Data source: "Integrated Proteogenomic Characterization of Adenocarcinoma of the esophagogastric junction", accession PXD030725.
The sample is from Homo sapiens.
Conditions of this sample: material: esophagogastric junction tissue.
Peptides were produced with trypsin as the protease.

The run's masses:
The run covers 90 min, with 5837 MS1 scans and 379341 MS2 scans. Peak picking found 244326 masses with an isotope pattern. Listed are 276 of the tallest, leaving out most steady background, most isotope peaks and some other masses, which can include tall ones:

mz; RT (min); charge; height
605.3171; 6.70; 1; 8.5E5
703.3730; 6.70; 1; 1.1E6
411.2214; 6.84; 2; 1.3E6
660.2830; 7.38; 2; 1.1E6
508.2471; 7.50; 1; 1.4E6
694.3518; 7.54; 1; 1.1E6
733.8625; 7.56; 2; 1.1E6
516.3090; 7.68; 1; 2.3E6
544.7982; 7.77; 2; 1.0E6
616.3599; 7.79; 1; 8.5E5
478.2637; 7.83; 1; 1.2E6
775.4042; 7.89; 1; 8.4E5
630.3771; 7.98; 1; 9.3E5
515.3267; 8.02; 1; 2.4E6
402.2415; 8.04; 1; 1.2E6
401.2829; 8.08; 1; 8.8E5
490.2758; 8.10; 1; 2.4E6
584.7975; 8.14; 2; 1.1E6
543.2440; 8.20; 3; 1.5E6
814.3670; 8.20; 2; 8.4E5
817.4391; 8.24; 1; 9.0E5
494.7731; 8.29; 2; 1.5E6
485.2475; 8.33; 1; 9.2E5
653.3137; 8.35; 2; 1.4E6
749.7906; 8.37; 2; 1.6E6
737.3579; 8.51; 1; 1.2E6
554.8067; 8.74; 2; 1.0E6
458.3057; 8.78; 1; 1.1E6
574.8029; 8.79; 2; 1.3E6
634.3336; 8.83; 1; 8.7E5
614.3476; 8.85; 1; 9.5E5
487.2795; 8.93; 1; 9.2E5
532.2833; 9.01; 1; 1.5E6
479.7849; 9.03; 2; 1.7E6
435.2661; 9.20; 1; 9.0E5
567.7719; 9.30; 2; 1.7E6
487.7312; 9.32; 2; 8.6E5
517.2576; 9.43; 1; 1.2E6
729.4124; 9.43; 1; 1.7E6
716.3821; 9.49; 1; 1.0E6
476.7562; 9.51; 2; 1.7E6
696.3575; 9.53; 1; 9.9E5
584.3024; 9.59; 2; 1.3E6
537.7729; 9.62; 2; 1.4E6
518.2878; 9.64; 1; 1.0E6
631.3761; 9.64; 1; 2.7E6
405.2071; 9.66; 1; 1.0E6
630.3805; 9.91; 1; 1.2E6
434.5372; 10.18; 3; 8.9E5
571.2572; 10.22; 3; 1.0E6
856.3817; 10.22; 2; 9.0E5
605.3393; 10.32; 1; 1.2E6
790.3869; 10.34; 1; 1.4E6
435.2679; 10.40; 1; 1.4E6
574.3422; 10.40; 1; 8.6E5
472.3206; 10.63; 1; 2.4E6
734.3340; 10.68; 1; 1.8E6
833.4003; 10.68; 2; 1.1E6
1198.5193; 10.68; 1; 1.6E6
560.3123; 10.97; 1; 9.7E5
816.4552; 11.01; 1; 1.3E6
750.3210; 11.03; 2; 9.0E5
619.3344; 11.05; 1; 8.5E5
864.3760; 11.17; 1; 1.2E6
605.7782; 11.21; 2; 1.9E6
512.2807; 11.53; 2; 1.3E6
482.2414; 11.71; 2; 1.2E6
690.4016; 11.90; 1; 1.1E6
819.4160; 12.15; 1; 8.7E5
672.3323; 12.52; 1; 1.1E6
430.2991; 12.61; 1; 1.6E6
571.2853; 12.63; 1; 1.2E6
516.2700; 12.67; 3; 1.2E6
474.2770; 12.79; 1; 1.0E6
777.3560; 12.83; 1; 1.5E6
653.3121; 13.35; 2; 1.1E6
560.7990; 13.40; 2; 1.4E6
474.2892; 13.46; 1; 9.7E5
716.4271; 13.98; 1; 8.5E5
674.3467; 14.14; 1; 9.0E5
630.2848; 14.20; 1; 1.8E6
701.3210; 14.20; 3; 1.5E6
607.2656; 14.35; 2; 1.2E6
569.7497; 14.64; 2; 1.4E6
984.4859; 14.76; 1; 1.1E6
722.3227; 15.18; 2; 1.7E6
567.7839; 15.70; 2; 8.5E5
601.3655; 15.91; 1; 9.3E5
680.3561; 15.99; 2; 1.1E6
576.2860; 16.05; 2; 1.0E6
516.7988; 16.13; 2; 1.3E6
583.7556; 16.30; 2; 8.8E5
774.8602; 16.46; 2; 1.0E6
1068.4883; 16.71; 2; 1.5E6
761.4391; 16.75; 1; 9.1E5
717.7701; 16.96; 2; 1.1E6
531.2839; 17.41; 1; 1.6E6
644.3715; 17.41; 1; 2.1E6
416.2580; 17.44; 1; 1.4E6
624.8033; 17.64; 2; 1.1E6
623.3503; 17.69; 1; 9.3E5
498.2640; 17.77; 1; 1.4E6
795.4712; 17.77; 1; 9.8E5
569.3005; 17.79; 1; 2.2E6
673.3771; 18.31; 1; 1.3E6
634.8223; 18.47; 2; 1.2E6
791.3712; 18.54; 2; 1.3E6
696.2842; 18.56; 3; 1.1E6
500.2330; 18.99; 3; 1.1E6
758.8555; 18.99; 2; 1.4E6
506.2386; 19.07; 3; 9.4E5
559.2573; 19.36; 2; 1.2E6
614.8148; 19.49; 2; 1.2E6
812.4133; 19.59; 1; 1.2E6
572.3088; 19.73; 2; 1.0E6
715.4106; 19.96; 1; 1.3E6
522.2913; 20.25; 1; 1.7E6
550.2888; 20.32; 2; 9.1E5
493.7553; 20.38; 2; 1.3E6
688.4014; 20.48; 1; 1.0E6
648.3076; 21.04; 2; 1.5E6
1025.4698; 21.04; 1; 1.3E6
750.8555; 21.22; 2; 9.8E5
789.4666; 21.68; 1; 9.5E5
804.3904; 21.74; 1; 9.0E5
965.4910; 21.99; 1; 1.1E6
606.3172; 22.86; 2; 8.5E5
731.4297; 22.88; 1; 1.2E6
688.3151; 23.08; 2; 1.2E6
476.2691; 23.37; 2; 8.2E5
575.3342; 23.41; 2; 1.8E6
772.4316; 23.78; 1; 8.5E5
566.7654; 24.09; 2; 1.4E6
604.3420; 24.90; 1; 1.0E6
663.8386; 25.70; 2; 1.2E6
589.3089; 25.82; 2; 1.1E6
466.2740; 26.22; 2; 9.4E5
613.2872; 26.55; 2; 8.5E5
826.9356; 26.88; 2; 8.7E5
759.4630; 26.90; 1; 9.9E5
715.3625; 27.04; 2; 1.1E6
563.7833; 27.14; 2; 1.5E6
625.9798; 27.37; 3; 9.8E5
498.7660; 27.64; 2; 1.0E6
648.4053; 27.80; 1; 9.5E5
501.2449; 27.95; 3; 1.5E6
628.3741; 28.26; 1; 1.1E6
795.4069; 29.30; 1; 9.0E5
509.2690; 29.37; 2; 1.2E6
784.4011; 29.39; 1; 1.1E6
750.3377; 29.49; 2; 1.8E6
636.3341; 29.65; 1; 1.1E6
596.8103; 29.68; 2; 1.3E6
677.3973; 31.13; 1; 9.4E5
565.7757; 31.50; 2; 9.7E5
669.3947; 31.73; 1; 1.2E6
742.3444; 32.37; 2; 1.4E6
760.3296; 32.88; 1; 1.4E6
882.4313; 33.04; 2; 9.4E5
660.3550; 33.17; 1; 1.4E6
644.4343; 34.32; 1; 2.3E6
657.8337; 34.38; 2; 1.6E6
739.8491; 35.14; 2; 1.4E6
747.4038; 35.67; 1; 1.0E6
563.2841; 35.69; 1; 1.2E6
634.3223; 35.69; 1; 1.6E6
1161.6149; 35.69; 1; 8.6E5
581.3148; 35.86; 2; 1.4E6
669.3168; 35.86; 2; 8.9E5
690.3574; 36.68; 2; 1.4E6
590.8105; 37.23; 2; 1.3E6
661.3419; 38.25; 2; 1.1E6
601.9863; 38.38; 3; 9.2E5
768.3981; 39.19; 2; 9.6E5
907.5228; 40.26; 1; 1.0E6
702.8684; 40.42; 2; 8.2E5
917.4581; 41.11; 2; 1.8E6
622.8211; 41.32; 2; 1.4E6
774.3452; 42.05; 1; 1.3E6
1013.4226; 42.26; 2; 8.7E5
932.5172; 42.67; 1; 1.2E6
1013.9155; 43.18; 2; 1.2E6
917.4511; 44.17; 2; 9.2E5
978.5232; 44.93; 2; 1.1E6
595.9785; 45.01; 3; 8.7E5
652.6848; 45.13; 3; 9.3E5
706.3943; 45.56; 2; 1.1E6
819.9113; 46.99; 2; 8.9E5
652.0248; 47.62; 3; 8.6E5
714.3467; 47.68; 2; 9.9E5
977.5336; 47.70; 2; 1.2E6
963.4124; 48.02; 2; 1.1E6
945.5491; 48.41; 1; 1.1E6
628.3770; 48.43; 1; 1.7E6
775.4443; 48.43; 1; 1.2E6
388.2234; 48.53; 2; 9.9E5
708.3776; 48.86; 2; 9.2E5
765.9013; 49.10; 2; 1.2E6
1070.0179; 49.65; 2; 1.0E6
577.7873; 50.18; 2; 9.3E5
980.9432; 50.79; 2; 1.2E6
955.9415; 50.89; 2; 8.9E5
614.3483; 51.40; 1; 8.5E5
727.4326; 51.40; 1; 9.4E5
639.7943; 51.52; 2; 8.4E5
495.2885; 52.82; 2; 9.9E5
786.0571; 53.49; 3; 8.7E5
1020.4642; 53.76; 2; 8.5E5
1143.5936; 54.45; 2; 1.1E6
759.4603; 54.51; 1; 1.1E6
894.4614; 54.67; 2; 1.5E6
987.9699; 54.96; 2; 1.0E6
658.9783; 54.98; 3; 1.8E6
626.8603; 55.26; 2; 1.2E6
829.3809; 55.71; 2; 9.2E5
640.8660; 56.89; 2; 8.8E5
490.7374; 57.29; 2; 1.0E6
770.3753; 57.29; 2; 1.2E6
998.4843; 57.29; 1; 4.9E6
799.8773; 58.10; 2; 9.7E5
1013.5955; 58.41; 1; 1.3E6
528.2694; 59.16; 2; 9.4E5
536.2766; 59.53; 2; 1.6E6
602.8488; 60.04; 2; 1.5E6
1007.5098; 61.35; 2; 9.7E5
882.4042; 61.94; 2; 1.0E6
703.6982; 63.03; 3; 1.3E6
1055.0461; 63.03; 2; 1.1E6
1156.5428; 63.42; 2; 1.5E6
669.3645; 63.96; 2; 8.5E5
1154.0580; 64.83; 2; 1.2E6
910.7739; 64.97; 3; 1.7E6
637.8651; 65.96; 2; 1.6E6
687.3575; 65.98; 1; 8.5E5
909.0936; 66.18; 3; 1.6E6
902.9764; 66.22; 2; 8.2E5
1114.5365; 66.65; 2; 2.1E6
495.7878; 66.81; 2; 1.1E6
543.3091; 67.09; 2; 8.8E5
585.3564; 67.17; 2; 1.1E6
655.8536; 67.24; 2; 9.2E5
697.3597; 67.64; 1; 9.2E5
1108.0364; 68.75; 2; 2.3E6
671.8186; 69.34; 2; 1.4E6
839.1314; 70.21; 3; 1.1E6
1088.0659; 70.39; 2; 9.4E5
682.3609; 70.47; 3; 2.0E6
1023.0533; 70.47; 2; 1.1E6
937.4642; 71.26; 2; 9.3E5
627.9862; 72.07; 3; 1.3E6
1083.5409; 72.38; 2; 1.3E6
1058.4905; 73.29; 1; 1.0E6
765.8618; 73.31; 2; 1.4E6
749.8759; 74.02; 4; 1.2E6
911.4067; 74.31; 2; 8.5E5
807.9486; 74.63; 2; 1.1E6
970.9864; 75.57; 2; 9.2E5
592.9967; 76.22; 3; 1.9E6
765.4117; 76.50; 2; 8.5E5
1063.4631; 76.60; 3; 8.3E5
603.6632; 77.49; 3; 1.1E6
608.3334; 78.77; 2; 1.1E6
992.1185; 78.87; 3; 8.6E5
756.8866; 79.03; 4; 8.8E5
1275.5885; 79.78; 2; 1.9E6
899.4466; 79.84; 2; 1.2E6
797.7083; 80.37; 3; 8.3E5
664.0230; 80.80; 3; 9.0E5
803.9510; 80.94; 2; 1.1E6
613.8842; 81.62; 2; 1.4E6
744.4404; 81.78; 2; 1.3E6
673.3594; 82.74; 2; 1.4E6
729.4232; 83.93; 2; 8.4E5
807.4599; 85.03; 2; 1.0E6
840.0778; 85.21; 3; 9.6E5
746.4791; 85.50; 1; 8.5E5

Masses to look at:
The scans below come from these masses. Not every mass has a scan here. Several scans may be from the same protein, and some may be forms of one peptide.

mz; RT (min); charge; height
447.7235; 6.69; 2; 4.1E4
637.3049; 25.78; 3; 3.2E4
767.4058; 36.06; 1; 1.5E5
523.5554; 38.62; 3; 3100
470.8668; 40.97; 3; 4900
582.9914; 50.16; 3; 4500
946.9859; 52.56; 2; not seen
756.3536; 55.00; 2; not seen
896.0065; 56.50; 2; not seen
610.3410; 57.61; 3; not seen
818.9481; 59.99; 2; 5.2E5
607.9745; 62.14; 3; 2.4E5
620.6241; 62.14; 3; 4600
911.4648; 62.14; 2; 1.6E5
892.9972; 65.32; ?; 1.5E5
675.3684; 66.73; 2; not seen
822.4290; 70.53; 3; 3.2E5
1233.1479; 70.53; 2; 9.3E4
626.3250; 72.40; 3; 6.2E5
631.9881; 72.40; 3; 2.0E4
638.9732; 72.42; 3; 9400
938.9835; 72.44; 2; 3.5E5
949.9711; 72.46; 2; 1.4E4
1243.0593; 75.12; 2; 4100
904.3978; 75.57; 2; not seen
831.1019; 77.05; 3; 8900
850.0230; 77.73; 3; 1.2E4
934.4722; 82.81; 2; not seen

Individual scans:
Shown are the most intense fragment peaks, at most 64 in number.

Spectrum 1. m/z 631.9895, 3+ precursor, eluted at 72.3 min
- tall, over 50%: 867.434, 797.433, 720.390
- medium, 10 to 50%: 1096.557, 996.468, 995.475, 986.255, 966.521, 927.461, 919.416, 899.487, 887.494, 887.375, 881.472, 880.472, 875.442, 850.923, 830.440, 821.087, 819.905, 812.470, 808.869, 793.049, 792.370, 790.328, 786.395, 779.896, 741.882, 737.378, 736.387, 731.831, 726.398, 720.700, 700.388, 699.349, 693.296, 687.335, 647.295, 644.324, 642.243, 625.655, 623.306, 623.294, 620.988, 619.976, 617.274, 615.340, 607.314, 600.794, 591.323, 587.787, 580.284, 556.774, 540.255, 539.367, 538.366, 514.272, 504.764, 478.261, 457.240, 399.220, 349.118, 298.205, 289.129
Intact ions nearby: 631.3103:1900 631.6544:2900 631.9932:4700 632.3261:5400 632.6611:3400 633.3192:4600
Matched peaks: b8 = 797.43 | y6 = 720.39 | y7 = 867.43 | b7 = 726.40 | b9-NH3 = 881.47 | y5 = 607.31 | y9-H2O²⁺ = 540.26 | b9-H2O = 880.47 | b15-H2O²⁺ = 808.87 | b12²⁺ = 644.32 | b8²⁺ = 399.22 | y4 = 478.26 | b11²⁺ = 587.79 | b10²⁺ = 514.27 | y8 = 996.47
Best candidate: AGKPVIC(+57.02)ATQ(+0.98)M(+15.99)LESMIK
Assignment confidence: 45%
Next best: AGKPVIC(+57.02)ATQM(+15.99)LESMIK via the M+1 peak (prob. 40%); another sequence or form (prob. 15%)
The 1 Da shift has two readings: isotope or deamidation.
Source protein: Pyruvate kinase PKM (PKM, P14618)

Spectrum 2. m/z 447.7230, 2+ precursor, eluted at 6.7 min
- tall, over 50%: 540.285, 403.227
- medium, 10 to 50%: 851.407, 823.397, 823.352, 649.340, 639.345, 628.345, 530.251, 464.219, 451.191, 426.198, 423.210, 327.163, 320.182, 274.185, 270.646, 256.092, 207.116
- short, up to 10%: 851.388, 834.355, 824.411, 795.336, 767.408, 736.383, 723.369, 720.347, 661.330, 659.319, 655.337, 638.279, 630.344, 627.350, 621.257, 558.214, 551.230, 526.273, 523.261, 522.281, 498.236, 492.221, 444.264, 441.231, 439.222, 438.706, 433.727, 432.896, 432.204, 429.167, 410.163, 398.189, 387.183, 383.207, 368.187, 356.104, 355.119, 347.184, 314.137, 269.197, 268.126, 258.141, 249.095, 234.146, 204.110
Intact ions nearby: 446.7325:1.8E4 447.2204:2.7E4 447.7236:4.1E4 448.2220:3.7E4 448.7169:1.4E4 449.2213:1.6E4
Matched peaks: y4 = 540.29 | y3 = 403.23 | y4²⁺ = 270.65 | a5 = 464.22 | y2 = 274.19 | y7 = 823.40 | y5²⁺ = 320.18 | y5 = 639.35 | b3 = 256.09 | b6 = 621.26 | y4-H2O = 522.28 | y6-H2O = 736.38 | b5 = 492.22 | y4-NH3 = 523.26
Best candidate: AS(-18.01)DVHEVR
Assignment confidence: 45%
Next best: ASD(-18.01)VHEVR (prob. 45%)
Too few site-determining ions to place the modification firmly.
Source protein: Pyruvate kinase PKM (PKM, P14618)

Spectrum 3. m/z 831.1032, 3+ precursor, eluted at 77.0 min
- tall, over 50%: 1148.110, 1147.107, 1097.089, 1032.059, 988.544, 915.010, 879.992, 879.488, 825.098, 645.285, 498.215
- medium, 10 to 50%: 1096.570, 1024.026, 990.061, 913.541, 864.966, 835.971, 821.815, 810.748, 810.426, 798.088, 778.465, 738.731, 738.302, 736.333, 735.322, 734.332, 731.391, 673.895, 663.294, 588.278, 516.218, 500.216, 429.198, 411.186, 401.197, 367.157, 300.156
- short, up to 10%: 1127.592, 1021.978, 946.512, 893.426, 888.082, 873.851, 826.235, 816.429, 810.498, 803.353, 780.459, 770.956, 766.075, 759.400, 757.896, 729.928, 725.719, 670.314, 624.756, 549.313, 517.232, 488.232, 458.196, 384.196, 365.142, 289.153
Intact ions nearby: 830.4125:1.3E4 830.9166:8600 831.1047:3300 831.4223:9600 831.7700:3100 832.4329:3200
Matched peaks: y17²⁺ = 915.01 | y19²⁺ = 1032.06 | y16²⁺ 13C = 879.99 | precursor-H2O³⁺ = 825.10 | b5-H2O = 498.22 | y18²⁺ = 988.54 | y21²⁺ = 1147.11 | y16²⁺ = 879.49 | b6-H2O = 645.29 | y14²⁺ = 778.47 | b4 = 429.20 | y20²⁺ = 1096.57 | b7 = 734.33 | b6 = 663.29 | b3 = 300.16 | y15²⁺ = 835.97 | b4-H2O = 411.19 | y9 = 913.54 | y20³⁺ = 731.39 | y13²⁺ = 729.93 | b8-H2O = 803.35
Best candidate: (+26.02)-TATESFASDPILYRPVAVALDTK
Assignment confidence: 35%
Next best: another sequence or form (prob. 65%)
Source protein: Pyruvate kinase PKM (PKM, P14618), if the peptide is right

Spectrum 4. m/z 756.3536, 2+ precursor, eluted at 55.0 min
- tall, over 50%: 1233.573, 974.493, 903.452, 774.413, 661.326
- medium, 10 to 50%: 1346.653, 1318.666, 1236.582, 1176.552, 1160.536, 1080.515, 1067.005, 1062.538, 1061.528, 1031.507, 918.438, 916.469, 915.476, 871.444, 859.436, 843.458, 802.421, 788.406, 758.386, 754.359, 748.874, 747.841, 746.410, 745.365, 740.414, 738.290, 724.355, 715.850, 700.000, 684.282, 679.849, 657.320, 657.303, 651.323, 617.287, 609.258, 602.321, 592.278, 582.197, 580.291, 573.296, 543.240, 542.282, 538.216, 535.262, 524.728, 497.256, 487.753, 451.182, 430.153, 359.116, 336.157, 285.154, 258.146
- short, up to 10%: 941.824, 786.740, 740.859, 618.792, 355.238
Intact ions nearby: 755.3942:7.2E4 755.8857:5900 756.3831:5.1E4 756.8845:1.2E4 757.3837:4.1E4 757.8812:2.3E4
Matched peaks: b6 = 774.41 | b7 = 903.45 | b11 = 1233.57 | b5 = 661.33 | b8 = 974.49 | y5 = 538.22 | b12 = 1346.65 | b10 = 1176.55 | y4 = 451.18 | b11²⁺ = 617.29 | b8²⁺ = 487.75 | y3 = 336.16 | b9 13C = 1062.54 | precursor-CH4SO²⁺ = 724.36 | y7 = 738.29 | b9 = 1061.53 | precursor-NH3²⁺ = 747.84 | y6 = 609.26 | a12 = 1318.67
Best candidate: RFDEILEASDGIM(+15.99)
Assignment confidence: 99%
Next best: none found
Source protein: Pyruvate kinase PKM (PKM, P14618)

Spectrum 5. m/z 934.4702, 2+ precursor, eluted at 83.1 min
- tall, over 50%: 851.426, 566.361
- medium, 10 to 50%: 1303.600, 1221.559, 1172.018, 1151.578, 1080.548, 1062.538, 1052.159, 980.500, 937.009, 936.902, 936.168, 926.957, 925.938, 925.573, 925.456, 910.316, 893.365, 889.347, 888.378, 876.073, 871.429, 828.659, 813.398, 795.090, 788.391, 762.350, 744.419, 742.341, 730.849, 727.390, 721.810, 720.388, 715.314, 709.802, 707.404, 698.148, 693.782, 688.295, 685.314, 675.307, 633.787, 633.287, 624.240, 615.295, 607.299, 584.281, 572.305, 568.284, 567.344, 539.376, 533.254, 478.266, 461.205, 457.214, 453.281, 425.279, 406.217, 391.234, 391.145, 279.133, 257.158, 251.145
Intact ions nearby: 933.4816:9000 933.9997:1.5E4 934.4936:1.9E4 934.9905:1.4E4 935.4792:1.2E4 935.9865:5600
Matched peaks: b6 = 566.36 | y7 = 851.43 | y9 = 1080.55 | y6 = 720.39 | y4 = 478.27 | y10 = 1151.58 | y3 = 391.23 | b5 = 453.28 | precursor-H2O²⁺ = 925.46 | PVIC(+47.98) internal = 461.21 | b9-H2O = 871.43 | y9-H2O = 1062.54 | precursor-NH3²⁺ = 925.94 | y5 = 607.30 | b14-NH3²⁺ = 730.85 | b3 = 257.16 | PVIC(+47.98)AT internal = 633.29 | b8 = 788.39
Best candidate: AGKPVIC(+47.98)ATQMLESMIK
Assignment confidence: 90%
Next best: none found
Source protein: Pyruvate kinase PKM (PKM, P14618)

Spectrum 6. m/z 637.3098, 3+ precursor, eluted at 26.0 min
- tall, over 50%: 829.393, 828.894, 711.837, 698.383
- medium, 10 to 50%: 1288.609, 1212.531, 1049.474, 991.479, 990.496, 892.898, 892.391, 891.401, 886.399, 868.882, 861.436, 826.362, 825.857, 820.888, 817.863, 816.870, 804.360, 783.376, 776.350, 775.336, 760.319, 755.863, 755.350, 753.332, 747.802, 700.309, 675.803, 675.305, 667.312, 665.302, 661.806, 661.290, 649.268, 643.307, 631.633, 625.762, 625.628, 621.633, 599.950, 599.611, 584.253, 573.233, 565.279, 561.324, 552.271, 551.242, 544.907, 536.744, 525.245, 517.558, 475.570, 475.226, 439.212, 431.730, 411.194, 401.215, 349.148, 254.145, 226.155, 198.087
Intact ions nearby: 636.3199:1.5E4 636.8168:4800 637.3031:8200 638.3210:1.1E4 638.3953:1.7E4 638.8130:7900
Matched peaks: y14²⁺ 13C = 829.39 | y14²⁺ = 828.89 | y6 = 698.38 | y12²⁺ = 711.84 | b14²⁺ 13C = 826.36 | y13²⁺ = 755.35 | a2 = 226.16 | y5 = 561.32 | y8 = 990.50 | b14²⁺ = 825.86 | b13²⁺ = 775.34 | precursor-NH3³⁺ = 631.63 | b2 = 254.15 | y11²⁺ = 643.31 | b7 = 783.38 | b14-H2O²⁺ = 816.87 | y7 = 861.44 | b11²⁺ 13C = 675.80 | b10 = 1212.53 | b6-NH3 = 665.30 | b9 = 1049.47 | b11²⁺ = 675.31 | b9²⁺ = 525.25 | b3 = 401.22 | NFS internal = 349.15
Best candidate: (+26.02)-LNFSHGTHEYHAETIK
Assignment confidence: 90%
Next best: none found
Source protein: Pyruvate kinase PKM (PKM, P14618)

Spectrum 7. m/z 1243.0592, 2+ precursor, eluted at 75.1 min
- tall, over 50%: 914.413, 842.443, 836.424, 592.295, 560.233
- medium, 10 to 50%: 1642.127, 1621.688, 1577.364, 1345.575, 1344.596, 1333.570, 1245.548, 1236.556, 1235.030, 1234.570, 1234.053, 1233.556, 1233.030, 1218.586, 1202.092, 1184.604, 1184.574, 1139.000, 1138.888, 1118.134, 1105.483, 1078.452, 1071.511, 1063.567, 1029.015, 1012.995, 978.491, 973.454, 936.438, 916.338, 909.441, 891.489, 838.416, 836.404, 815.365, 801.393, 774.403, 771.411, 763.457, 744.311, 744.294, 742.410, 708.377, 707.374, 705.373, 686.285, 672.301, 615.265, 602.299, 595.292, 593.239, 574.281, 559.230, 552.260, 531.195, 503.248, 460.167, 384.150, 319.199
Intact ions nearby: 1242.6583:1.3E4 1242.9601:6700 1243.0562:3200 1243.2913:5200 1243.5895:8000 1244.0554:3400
Matched peaks: y6 = 592.30 | y8 = 836.42 | b10 = 914.41 | y7 = 705.37 | y3 = 319.20 | y6-H2O = 574.28 | precursor-H2O²⁺ = 1234.05 | y22-H2O²⁺ = 1105.48 | b6 = 559.23 | b9 = 815.37 | y13²⁺ = 672.30 | b8 = 744.31 | b5 = 460.17
Best candidate: AEGSDVANAVLDGADC(+47.98)IMLSGETAK
Assignment confidence: 35%
Next best: another sequence or form (prob. 65%)
Source protein: Pyruvate kinase PKM (PKM, P14618), if the peptide is right

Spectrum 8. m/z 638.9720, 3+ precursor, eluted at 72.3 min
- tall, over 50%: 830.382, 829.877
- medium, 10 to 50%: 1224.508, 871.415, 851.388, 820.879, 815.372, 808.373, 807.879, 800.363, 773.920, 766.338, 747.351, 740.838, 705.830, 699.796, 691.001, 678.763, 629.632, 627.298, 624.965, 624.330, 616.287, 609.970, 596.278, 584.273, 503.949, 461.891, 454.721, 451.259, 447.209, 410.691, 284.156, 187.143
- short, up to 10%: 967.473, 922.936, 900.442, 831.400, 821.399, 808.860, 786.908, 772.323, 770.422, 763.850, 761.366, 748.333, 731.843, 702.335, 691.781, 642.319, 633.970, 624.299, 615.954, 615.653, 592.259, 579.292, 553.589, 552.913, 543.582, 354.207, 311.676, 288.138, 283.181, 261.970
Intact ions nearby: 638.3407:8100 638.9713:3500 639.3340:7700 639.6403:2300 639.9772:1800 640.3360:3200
Matched peaks: -
Best candidate: not identified

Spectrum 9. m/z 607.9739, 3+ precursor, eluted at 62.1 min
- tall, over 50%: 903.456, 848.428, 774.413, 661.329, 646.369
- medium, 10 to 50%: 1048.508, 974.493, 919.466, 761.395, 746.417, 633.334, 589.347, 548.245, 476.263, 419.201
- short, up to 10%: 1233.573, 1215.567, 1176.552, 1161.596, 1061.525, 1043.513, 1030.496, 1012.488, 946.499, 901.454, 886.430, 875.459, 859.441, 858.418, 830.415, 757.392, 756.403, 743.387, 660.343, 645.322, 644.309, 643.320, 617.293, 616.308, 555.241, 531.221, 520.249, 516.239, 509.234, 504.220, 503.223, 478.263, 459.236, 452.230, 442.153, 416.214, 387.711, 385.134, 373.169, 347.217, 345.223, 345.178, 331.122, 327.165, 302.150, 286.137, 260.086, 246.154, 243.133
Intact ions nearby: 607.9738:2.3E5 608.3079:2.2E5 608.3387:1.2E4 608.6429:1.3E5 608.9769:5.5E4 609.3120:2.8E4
Against scan 4, the neutral mass is about 310.21 Da heavier. Recurring here: that scan's b5, b6, b7, b8, b9, b10, b11 and b11²⁺. Shifted by that mass: scan 4's y3 to 646.37 (y6 here), y4 to 761.40 (y7 here), y5 to 848.43 (y8 here), y6 to 919.47 (y9 here), y7 to 1048.51 (y10 here).
Matched peaks: b5 = 661.33 | b6 = 774.41 | y6 = 646.37 | y8 = 848.43 | b7 = 903.46 | b4 = 548.25 | y4 = 476.26 | y7 = 761.40 | y9 = 919.47 | y10 = 1048.51 | a6 = 746.42 | a5 = 633.33 | b8 = 974.49 | y5 = 589.35 | b3 = 419.20 | a7 = 875.46 | y3 = 345.22 | b11 = 1233.57 | y10-H2O = 1030.50 | a8 = 946.50 | a4 = 520.25 | y9-H2O = 901.45 | y8-H2O = 830.42 | b7²⁺ = 452.23 | y2 = 246.15 | EI internal = 243.13 | b4-NH3 = 531.22 | b10 = 1176.55 | b9 = 1061.53 | b5-H2O = 643.32 | b7-NH3 = 886.43 | y11 = 1161.60 | SDG internal = 260.09 | b5-NH3 = 644.31 | b6-NH3 = 757.39 | y7-H2O = 743.39 | y4-NH3 = 459.24 | b6²⁺ = 387.71 | GIM internal = 302.15 | ASDG internal = 331.12 | b9-H2O = 1043.51 | SDGI internal = 373.17 | y10-NH3²⁺ = 516.24 | b6-H2O = 756.40 | DGI internal = 286.14 | b11-H2O = 1215.57 | b11²⁺ = 617.29
Best candidate: RFDEILEASDGIMVAR
Assignment confidence: 99%
Next best: none found
Source protein: Pyruvate kinase PKM (PKM, P14618)

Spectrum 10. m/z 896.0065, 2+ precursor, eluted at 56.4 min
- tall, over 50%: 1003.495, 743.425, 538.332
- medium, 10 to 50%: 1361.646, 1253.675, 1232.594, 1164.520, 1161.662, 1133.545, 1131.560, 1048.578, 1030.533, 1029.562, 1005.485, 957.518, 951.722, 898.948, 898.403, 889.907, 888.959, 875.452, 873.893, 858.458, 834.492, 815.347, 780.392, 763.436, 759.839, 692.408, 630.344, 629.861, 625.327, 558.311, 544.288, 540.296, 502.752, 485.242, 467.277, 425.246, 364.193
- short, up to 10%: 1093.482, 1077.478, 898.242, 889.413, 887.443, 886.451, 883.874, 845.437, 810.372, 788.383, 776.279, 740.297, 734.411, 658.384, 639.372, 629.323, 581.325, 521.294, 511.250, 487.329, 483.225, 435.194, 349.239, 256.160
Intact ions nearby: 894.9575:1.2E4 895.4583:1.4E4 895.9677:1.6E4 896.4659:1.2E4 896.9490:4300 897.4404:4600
Matched peaks: -
Best candidate: no confident match

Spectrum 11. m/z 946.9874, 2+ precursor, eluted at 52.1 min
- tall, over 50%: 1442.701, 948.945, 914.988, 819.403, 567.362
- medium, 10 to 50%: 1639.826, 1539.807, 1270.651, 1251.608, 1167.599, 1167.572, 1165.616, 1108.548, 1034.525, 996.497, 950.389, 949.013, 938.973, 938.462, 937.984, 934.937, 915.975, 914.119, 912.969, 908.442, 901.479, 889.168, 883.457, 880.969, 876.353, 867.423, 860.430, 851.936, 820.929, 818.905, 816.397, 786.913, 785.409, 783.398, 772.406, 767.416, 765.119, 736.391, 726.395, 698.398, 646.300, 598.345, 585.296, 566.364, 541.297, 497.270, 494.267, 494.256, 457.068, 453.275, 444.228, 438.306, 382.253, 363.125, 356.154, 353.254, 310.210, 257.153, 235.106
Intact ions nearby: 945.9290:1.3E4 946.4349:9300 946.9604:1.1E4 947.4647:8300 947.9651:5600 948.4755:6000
Matched peaks: precursor-CH4SO²⁺ = 914.99 | y6 = 736.39 | b6 = 566.36 | b5 = 453.28 | b12 = 1270.65 | precursor-NH3²⁺ = 938.46 | b7 = 726.40 | a7 = 698.40 | precursor-H2O²⁺ = 937.98 | y10 = 1167.57 | y4 = 494.27 | y14²⁺ = 818.91 | y7 = 867.42
Best candidate: AGKPVIC(+57.02)ATQMLESM(+15.99)IK
Assignment confidence: 90%
Next best: none found
Source protein: Pyruvate kinase PKM (PKM, P14618)

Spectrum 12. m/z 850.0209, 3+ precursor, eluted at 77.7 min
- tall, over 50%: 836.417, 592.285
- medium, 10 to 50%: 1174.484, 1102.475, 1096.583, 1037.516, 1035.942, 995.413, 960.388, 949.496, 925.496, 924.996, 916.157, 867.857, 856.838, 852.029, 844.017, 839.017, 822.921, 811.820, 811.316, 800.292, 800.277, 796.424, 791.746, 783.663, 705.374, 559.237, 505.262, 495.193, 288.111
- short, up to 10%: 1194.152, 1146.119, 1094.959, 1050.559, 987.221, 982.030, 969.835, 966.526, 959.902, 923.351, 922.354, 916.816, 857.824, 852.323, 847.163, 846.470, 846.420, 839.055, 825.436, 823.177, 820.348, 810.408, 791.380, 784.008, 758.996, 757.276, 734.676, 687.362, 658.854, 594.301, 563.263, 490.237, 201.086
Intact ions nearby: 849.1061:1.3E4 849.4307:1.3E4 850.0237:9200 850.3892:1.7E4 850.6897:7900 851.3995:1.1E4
Matched peaks: y6 = 592.29 | y7 = 705.37 | precursor-H2O³⁺ = 844.02 | y19²⁺ = 995.41 | y23²⁺ = 1174.48 | b6 = 559.24 | y5 = 505.26 | y21²⁺ = 1102.48 | y20-H2O²⁺ = 1035.94 | y10²⁺ = 563.26 | b2 = 201.09 | y18²⁺ = 959.90 | y7-H2O = 687.36
Best candidate: AEGSDVANAVLDGADC(+57.02)IM(+15.99)LSGETAK plus a calcium ion in place of two protons (+37.947 Da), site not determined
Assignment confidence: 40%
Next best: another sequence or form (prob. 60%)
Source protein: Pyruvate kinase PKM (PKM, P14618), if the peptide is right

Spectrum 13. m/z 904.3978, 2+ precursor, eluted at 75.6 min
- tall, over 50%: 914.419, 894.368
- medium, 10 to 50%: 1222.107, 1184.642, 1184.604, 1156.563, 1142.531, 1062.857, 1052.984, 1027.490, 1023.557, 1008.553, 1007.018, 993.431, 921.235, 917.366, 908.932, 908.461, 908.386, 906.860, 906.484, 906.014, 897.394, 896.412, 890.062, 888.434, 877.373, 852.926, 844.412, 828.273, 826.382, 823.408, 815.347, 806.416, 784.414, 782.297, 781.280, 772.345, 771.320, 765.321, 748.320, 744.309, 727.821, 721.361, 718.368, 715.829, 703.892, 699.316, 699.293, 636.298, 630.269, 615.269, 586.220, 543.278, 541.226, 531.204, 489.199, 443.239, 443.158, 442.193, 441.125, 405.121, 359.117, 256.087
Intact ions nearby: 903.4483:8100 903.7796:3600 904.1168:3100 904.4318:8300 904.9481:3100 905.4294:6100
Matched peaks: b10 = 914.42 | y8 = 894.37 | b9 = 815.35 | b12 = 1142.53 | b8 = 744.31 | b10-NH3 = 897.39 | b7 = 630.27 | y7 = 781.28 | b10-H2O = 896.41 | b6-H2O = 541.23 | b11 = 1027.49 | y9 = 993.43 | DGAD internal = 359.12
Best candidate: AEGSDVANAVLDGADC(+57.02)IM
Assignment confidence: 90%
Next best: none found
Source protein: Pyruvate kinase PKM (PKM, P14618)

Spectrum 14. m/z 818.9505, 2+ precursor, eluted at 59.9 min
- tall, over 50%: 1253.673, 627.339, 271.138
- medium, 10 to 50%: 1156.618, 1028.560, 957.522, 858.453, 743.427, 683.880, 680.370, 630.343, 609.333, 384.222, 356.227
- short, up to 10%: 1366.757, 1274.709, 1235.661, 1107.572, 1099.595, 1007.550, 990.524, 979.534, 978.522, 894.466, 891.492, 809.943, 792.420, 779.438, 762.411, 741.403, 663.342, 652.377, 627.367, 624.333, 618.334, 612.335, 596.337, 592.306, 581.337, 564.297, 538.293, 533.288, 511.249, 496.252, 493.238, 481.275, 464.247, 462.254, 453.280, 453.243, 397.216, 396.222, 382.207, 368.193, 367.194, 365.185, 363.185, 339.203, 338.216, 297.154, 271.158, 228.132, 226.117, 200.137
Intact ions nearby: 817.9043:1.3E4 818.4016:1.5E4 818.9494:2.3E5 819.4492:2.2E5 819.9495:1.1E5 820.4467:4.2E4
Matched peaks: y13 = 1253.67 | y13²⁺ = 627.34 | b3 = 271.14 | b4 = 384.22 | y6 = 630.34 | a4 = 356.23 | y8 = 858.45 | y10 = 1028.56 | y9 = 957.52 | y14²⁺ = 683.88 | b7 = 609.33 | y12 = 1156.62 | y7 = 743.43 | b8 = 680.37 | y3 = 363.19 | b5 = 481.28 | y11 = 1099.60 | b11 = 1007.55 | b9 = 779.44 | precursor-H2O²⁺ = 809.94 | PGAAV internal = 396.22 | PGAAVD internal = 511.25 | LPGA internal = 339.20 | PGAA internal = 297.15 | a5 = 453.28 | a7 = 581.34 | y4 = 462.25 | b5-NH3 = 464.25 | b8-NH3 = 663.34 | PGA internal = 226.12 | b10 = 894.47 | b7-NH3 = 592.31 | b9-NH3 = 762.41 | a8 = 652.38 | b11-NH3 = 990.52 | b6 = 538.29 | b4-NH3 = 367.19 | NL internal = 228.13 | y6-H2O = 612.34 | y5 = 533.29 | y14 = 1366.76 | b14 = 1274.71 | y13-H2O = 1235.66 | NL-CO internal = 200.14 | y13-H2O²⁺ = 618.33 | NLPG internal = 382.21
Best candidate: GVNLPGAAVDLPAVSEK
Assignment confidence: 99%
Next best: none found
Source protein: Pyruvate kinase PKM (PKM, P14618)

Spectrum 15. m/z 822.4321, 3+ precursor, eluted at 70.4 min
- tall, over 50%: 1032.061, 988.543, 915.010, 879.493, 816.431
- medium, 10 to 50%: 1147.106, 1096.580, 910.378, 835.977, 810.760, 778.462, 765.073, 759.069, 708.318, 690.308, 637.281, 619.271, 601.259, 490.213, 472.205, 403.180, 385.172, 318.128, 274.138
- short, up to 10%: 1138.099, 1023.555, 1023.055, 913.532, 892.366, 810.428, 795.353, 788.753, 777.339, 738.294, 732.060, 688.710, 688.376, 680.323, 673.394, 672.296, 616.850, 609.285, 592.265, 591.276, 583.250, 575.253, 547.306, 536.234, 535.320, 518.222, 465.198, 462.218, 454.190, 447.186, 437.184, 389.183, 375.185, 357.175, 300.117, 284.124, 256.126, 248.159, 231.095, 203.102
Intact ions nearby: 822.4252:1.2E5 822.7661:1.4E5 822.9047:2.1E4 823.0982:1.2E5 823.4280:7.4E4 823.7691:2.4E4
Matched peaks: y19²⁺ = 1032.06 | y17²⁺ = 915.01 | y16²⁺ = 879.49 | precursor-H2O³⁺ = 816.43 | y18²⁺ = 988.54 | y14²⁺ = 778.46 | y20²⁺ = 1096.58 | y21³⁺ = 765.07 | y21²⁺ = 1147.11 | b6-H2O = 619.27 | b4 = 403.18 | b5 = 490.21 | y15²⁺ = 835.98 | b4-H2O = 385.17 | b7 = 708.32 | b5-H2O = 472.21 | b7-H2O = 690.31 | b6 = 637.28 | b3 = 274.14 | b9 = 910.38 | TES internal = 318.13 | y19-NH3²⁺ = 1023.56 | y2 = 248.16 | a6 = 609.29 | TE internal = 231.10 | y11²⁺ = 616.85 | y12²⁺ = 673.39 | b8-H2O = 777.34 | b8 = 795.35 | y9 = 913.53 | b9-H2O = 892.37 | y19-H2O²⁺ = 1023.06 | a4 = 375.19 | b3-H2O = 256.13 | y22³⁺ = 788.75 | SDP internal = 300.12 | y5 = 547.31 | a7 = 680.32 | TE-CO internal = 203.10 | y21-H2O²⁺ = 1138.10 | y10²⁺ = 535.32 | TESF internal = 465.20 | a5 = 462.22
Best candidate: TATESFASDPILYRPVAVALDTK
Assignment confidence: 99%
Next best: none found
Source protein: Pyruvate kinase PKM (PKM, P14618)

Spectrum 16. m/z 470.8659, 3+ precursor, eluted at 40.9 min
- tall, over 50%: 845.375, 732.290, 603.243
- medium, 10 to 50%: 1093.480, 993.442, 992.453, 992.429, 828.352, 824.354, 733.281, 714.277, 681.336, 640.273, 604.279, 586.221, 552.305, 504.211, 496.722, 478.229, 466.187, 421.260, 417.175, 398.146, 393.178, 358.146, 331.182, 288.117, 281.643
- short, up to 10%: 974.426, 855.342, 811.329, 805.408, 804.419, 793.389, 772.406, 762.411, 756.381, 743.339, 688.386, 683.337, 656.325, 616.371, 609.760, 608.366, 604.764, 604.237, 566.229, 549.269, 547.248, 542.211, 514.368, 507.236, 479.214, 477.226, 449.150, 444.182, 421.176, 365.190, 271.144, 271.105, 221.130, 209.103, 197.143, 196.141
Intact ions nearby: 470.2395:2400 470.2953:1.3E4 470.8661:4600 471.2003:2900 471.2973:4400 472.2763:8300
Matched peaks: y4 = 603.24 | y5 = 732.29 | y6 = 845.38 | y5-H2O = 714.28 | y3 = 466.19 | y7 = 992.45 | y10²⁺ = 640.27 | y4-NH3 = 586.22 | y7²⁺ = 496.72 | ADT internal = 288.12 | y8 = 1093.48 | EHM internal = 398.15 | y6-NH3 = 828.35 | b5 = 566.23 | y7-H2O = 974.43 | y8²⁺ = 547.25 | y9²⁺ = 604.76
Best candidate: MADTFLEHMC(+57.02)R
Assignment confidence: 99%
Next best: none found
Source protein: Pyruvate kinase PKM (PKM, P14618)

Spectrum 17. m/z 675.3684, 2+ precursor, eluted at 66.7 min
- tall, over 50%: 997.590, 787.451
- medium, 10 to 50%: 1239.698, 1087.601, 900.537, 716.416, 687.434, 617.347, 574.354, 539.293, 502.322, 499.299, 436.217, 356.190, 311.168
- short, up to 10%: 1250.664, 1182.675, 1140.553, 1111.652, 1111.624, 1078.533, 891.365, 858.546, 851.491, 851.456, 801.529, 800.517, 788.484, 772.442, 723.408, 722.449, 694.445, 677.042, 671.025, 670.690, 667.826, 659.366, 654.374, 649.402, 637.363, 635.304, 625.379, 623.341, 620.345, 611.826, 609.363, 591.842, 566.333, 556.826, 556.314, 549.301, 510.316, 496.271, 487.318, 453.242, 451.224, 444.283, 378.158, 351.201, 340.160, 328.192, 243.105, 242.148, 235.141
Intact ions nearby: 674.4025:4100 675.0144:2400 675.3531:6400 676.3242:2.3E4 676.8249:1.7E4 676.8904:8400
Matched peaks: y10 = 1087.60 | y6 = 687.43 | y5 = 574.35 | a2 = 235.14 | y7 = 800.52 | b3 = 378.16 | y4 = 487.32
Best candidate: YVDDGLISLQVK
Assignment confidence: 90%
Next best: none found
Source protein: Pyruvate kinase PKM (PKM, P14618)

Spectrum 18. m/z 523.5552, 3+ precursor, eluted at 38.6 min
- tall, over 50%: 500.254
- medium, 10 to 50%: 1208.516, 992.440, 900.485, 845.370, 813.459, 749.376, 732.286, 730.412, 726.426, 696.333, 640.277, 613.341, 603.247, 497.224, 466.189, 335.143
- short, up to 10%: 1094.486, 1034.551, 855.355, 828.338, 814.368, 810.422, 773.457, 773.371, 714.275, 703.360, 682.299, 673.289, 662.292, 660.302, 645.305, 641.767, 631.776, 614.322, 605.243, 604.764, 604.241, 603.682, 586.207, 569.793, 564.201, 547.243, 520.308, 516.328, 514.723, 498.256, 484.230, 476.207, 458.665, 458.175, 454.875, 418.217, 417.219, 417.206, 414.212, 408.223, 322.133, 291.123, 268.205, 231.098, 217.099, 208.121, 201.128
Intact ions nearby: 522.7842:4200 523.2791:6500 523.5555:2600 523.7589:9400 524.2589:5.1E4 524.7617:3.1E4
Against scan 16, the neutral mass is about 158.07 Da heavier. The peaks in common include that scan's y3, y4, y5, y6, y7, y8²⁺, y9²⁺ and y10²⁺.
Matched peaks: y5 = 732.29 | y4 = 603.25 | y6 = 845.37 | y10²⁺ = 640.28 | y2 = 335.14 | y3 = 466.19 | y7 = 992.44 | y9 = 1208.52 | y9²⁺ = 604.76 | y8²⁺ = 547.24 | y6-NH3 = 828.34 | y5-H2O = 714.28 | b5-H2O = 458.18
Best candidate: AAM(+15.99)ADTFLEHMC(+57.02)R
Assignment confidence: 99%
Next best: none found
Source protein: Pyruvate kinase PKM (PKM, P14618)

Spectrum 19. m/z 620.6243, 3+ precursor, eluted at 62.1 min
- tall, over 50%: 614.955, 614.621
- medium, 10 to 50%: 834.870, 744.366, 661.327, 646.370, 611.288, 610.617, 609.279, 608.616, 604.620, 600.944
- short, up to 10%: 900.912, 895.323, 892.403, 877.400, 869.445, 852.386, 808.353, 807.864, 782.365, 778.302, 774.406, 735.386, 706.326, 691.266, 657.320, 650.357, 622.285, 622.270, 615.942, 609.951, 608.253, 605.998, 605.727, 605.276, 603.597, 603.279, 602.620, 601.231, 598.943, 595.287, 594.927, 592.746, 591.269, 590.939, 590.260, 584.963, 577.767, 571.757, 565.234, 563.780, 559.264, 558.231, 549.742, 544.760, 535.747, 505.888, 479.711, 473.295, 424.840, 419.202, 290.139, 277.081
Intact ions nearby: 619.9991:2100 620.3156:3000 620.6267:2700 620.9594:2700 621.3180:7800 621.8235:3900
Matched peaks: precursor-NH3³⁺ = 614.96 | precursor-H2O³⁺ = 614.62 | y6 = 646.37 | b15-NH3²⁺ = 834.87 | b5 = 661.33 | y7-NH3 = 744.37 | y15²⁺ = 852.39 | b14²⁺ = 807.86 | b3 = 419.20 | b6 = 774.41 | y11-H2O²⁺ = 591.27
Best candidate: RFDEILEASDGIMVAR and a calcium ion in place of two protons (+37.947 Da), position not fixed by the fragments
Assignment confidence: 30%
Next best: another sequence or form (prob. 70%)
Source protein: Pyruvate kinase PKM (PKM, P14618), if the peptide is right

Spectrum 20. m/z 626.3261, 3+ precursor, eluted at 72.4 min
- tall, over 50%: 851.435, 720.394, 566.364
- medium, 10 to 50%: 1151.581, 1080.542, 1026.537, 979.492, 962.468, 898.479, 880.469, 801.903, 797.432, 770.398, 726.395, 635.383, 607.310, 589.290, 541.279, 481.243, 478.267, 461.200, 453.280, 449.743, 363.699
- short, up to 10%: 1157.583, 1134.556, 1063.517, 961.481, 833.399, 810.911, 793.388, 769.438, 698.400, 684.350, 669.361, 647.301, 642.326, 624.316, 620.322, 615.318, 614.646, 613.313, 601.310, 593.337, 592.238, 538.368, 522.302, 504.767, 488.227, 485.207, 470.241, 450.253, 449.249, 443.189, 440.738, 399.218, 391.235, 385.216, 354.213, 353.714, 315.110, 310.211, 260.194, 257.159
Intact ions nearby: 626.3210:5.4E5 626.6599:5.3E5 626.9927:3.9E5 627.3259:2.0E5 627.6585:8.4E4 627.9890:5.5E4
Compared with scan 5, this peptide measures about 9.03 Da heavier. The peaks in common include scan 5's b6, y3, y4, y5, y6, y7, y9 and y10. Moved by the same mass: scan 5's b8 to 797.43.
Matched peaks: y7 = 851.44 | y6 = 720.39 | b6 = 566.36 | y5 = 607.31 | y8 = 979.49 | b8 = 797.43 | b7 = 726.40 | b5 = 453.28 | y4 = 478.27 | y8-NH3 = 962.47 | y9 = 1080.54 | b9 = 898.48 | b10 = 1026.54 | b9-H2O = 880.47 | PVIC(+57.02)A internal = 541.28 | b9²⁺ = 449.74 | y10 = 1151.58 | y8-H2O²⁺ = 481.24 | y14-H2O²⁺ = 801.90 | b7²⁺ = 363.70 | a6 = 538.37 | PVIC(+57.02)AT internal = 642.33 | PVI internal = 310.21 | precursor-H2O³⁺ = 620.32 | b9-H2O²⁺ = 440.74 | b10-H2O²⁺ = 504.77 | b11 = 1157.58 | b8²⁺ = 399.22 | PVIC(+57.02) internal = 470.24 | y8-H2O = 961.48 | y9-NH3 = 1063.52 | a8 = 769.44 | b3 = 257.16 | y3 = 391.24 | y11-H2O²⁺ = 647.30 | b4 = 354.21 | a7 = 698.40 | y10-NH3 = 1134.56 | y2 = 260.19 | y14²⁺ = 810.91
Best candidate: AGKPVIC(+57.02)ATQMLESMIK
Assignment confidence: 99%
Next best: none found
Source protein: Pyruvate kinase PKM (PKM, P14618)

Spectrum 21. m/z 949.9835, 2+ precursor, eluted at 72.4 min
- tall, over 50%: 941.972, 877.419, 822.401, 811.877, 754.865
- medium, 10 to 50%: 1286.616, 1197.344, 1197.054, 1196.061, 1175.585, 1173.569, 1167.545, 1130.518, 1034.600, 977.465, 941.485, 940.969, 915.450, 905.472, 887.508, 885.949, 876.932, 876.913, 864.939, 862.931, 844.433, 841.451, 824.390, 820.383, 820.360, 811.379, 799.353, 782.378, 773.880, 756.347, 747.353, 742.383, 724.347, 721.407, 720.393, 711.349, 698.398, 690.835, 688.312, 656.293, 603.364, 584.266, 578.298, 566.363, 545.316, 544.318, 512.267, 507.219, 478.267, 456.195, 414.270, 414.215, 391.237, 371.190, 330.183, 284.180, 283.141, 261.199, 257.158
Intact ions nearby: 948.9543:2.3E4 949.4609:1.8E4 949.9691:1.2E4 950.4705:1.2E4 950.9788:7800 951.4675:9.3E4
Compared with scan 20, this peptide measures about 22.00 Da heavier. The peaks in common include that scan's b3, b6, y3 and y4. Moved by the same mass: that scan's y6 to 742.38, y10 to 1173.57.
Matched peaks: y15-NH3²⁺ = 877.42 | b14²⁺ = 754.87 | b15-NH3²⁺ = 811.88 | b16²⁺ = 876.93 | precursor-H2O²⁺ = 940.97 | y4 = 478.27 | b6 = 566.36 | b15²⁺ = 820.38 | y16-H2O²⁺ = 905.47 | y3 = 391.24 | b3 = 257.16 | b15-H2O²⁺ = 811.38 | y10 = 1173.57 | b13²⁺ = 711.35 | y15²⁺ = 885.95 | y6 = 742.38
Best candidate: AGKPVIC(+57.02)ATQMLESMIK and a sodium ion in place of a proton (+21.982 Da), position not fixed by the fragments
Assignment confidence: 90%
Next best: none found
Source protein: Pyruvate kinase PKM (PKM, P14618)

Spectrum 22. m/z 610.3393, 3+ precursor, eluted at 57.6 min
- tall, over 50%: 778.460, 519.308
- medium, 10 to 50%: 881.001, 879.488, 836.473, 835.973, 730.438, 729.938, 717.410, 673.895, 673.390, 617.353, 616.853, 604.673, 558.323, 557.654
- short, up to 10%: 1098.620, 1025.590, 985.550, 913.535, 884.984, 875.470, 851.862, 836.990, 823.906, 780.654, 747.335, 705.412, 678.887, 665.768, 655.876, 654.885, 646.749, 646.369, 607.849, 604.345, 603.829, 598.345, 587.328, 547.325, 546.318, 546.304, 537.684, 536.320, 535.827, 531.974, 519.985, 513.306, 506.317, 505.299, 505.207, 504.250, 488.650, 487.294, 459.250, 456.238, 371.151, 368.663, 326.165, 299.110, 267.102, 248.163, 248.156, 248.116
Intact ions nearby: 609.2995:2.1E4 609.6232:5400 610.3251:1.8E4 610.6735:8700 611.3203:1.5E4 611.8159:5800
Relative to scan 15, this peptide measures about 636.28 Da lighter. The peaks in common include that scan's y2, y9, y11²⁺, y12²⁺, y14²⁺, y15²⁺ and y16²⁺.
Matched peaks: y14²⁺ = 778.46 | y14³⁺ = 519.31 | y13²⁺ 13C = 730.44 | y11²⁺ 13C = 617.35 | y12²⁺ 13C = 673.90 | y15²⁺ 13C = 836.47 | y11²⁺ = 616.85 | y12²⁺ = 673.39 | y13²⁺ = 729.94 | y15²⁺ = 835.97 | y7 = 717.41 | y15³⁺ = 557.65 | y16²⁺ = 879.49 | precursor-NH3³⁺ = 604.67 | y9 = 913.54 | precursor-H2O³⁺ = 604.35 | y4-NH3 = 459.25 | b4 = 371.15 | y6 = 646.37 | y2 = 248.16 | y11-H2O²⁺ = 607.85
Best candidate: ASDPILYRPVAVALDTK
Assignment confidence: 99%
Next best: none found
Source protein: Pyruvate kinase PKM (PKM, P14618)

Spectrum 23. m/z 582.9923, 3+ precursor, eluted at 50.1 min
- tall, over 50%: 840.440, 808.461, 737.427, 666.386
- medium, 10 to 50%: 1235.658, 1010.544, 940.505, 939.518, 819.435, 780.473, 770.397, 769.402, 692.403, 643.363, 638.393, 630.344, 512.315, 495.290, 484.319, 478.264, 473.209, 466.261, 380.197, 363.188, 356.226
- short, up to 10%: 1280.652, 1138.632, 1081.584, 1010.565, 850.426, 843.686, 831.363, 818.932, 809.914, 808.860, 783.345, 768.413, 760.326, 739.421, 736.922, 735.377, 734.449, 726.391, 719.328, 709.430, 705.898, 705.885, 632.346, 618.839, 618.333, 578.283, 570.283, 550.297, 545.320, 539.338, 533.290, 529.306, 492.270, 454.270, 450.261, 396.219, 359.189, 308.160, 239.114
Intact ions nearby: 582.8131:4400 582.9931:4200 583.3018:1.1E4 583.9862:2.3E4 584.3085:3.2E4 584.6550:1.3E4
Against scan 14, the neutral mass is about 110.07 Da heavier. Shared peaks include that scan's y3, y5 and y6.
Matched peaks: y8 = 840.44 | b7 = 666.39 | b8 = 737.43 | b9 = 808.46 | y9 = 939.52 | y6 = 630.34 | y10 = 1010.54 | b5 = 512.32 | y3 = 363.19 | a7 = 638.39 | a5 = 484.32 | y13 = 1235.66 | b14²⁺ = 643.36 | b5-NH3 = 495.29 | a9 = 780.47 | b10²⁺ = 454.27 | D(-18.01)LP internal = 308.16 | y13²⁺ 13C = 618.84 | y7-NH3 = 726.39 | a8 = 709.43 | y11 = 1081.58 | y13²⁺ = 618.33 | b9-NH3²⁺ = 396.22 | y5 = 533.29
Best candidate: KGVNLPGAAVD(-18.01)LPAVSEK
Assignment confidence: 90%
Next best: none found
Source protein: Pyruvate kinase PKM (PKM, P14618)

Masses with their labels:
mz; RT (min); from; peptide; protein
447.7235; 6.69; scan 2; AS(-18.01)DVHEVR (site uncertain); PKM
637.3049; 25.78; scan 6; (+26.02)-LNFSHGTHEYHAETIK; PKM
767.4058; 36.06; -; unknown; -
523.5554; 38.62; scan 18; AAM(+15.99)ADTFLEHMC(+57.02)R; PKM
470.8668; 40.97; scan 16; MADTFLEHMC(+57.02)R; PKM
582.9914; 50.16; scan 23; KGVNLPGAAVD(-18.01)LPAVSEK; PKM
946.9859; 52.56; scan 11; AGKPVIC(+57.02)ATQMLESM(+15.99)IK; PKM
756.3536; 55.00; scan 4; RFDEILEASDGIM(+15.99); PKM
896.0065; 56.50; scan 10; unknown; -
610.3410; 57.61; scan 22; ASDPILYRPVAVALDTK; PKM
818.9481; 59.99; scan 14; GVNLPGAAVDLPAVSEK; PKM
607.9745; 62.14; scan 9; RFDEILEASDGIMVAR; PKM
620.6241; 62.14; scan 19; RFDEILEASDGIMVAR and a calcium ion in place of two protons (+37.947 Da), position not fixed by the fragments (only a guess); PKM, if the peptide is right
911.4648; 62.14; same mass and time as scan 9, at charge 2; RFDEILEASDGIMVAR; PKM
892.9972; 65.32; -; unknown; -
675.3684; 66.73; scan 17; YVDDGLISLQVK; PKM
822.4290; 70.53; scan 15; TATESFASDPILYRPVAVALDTK; PKM
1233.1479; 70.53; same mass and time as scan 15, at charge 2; TATESFASDPILYRPVAVALDTK; PKM
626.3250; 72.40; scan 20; AGKPVIC(+57.02)ATQMLESMIK; PKM
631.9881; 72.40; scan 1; AGKPVIC(+57.02)ATQ(+0.98)M(+15.99)LESMIK (uncertain); PKM
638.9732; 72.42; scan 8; unknown; -
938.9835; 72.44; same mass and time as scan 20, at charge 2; AGKPVIC(+57.02)ATQMLESMIK; PKM
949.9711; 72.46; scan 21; AGKPVIC(+57.02)ATQMLESMIK, carrying a sodium ion in place of a proton (+21.982 Da) at an undetermined site; PKM
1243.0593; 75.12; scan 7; AEGSDVANAVLDGADC(+47.98)IMLSGETAK (only a guess); PKM, if the peptide is right
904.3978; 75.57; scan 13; AEGSDVANAVLDGADC(+57.02)IM; PKM
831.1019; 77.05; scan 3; (+26.02)-TATESFASDPILYRPVAVALDTK (only a guess); PKM, if the peptide is right
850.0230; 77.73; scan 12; AEGSDVANAVLDGADC(+57.02)IM(+15.99)LSGETAK with a calcium ion in place of two protons (+37.947 Da); the site is not settled (only a guess); PKM, if the peptide is right
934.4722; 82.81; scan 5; AGKPVIC(+47.98)ATQMLESMIK; PKM

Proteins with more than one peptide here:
- Scans 1, 2, 4, 5, 6, 9, 11, 13, 14, 15, 16, 17, 18, 20, 21, 22 and 23: 13 peptides of Pyruvate kinase PKM (PKM, P14618). These scans cover residues 20-32, 74-89, 93-115, 175-186, 207-224, 248-255, 279-294, 320-336 and 343-360 of its 531 residues. Scans 3, 7, 12 and 19 may belong here too.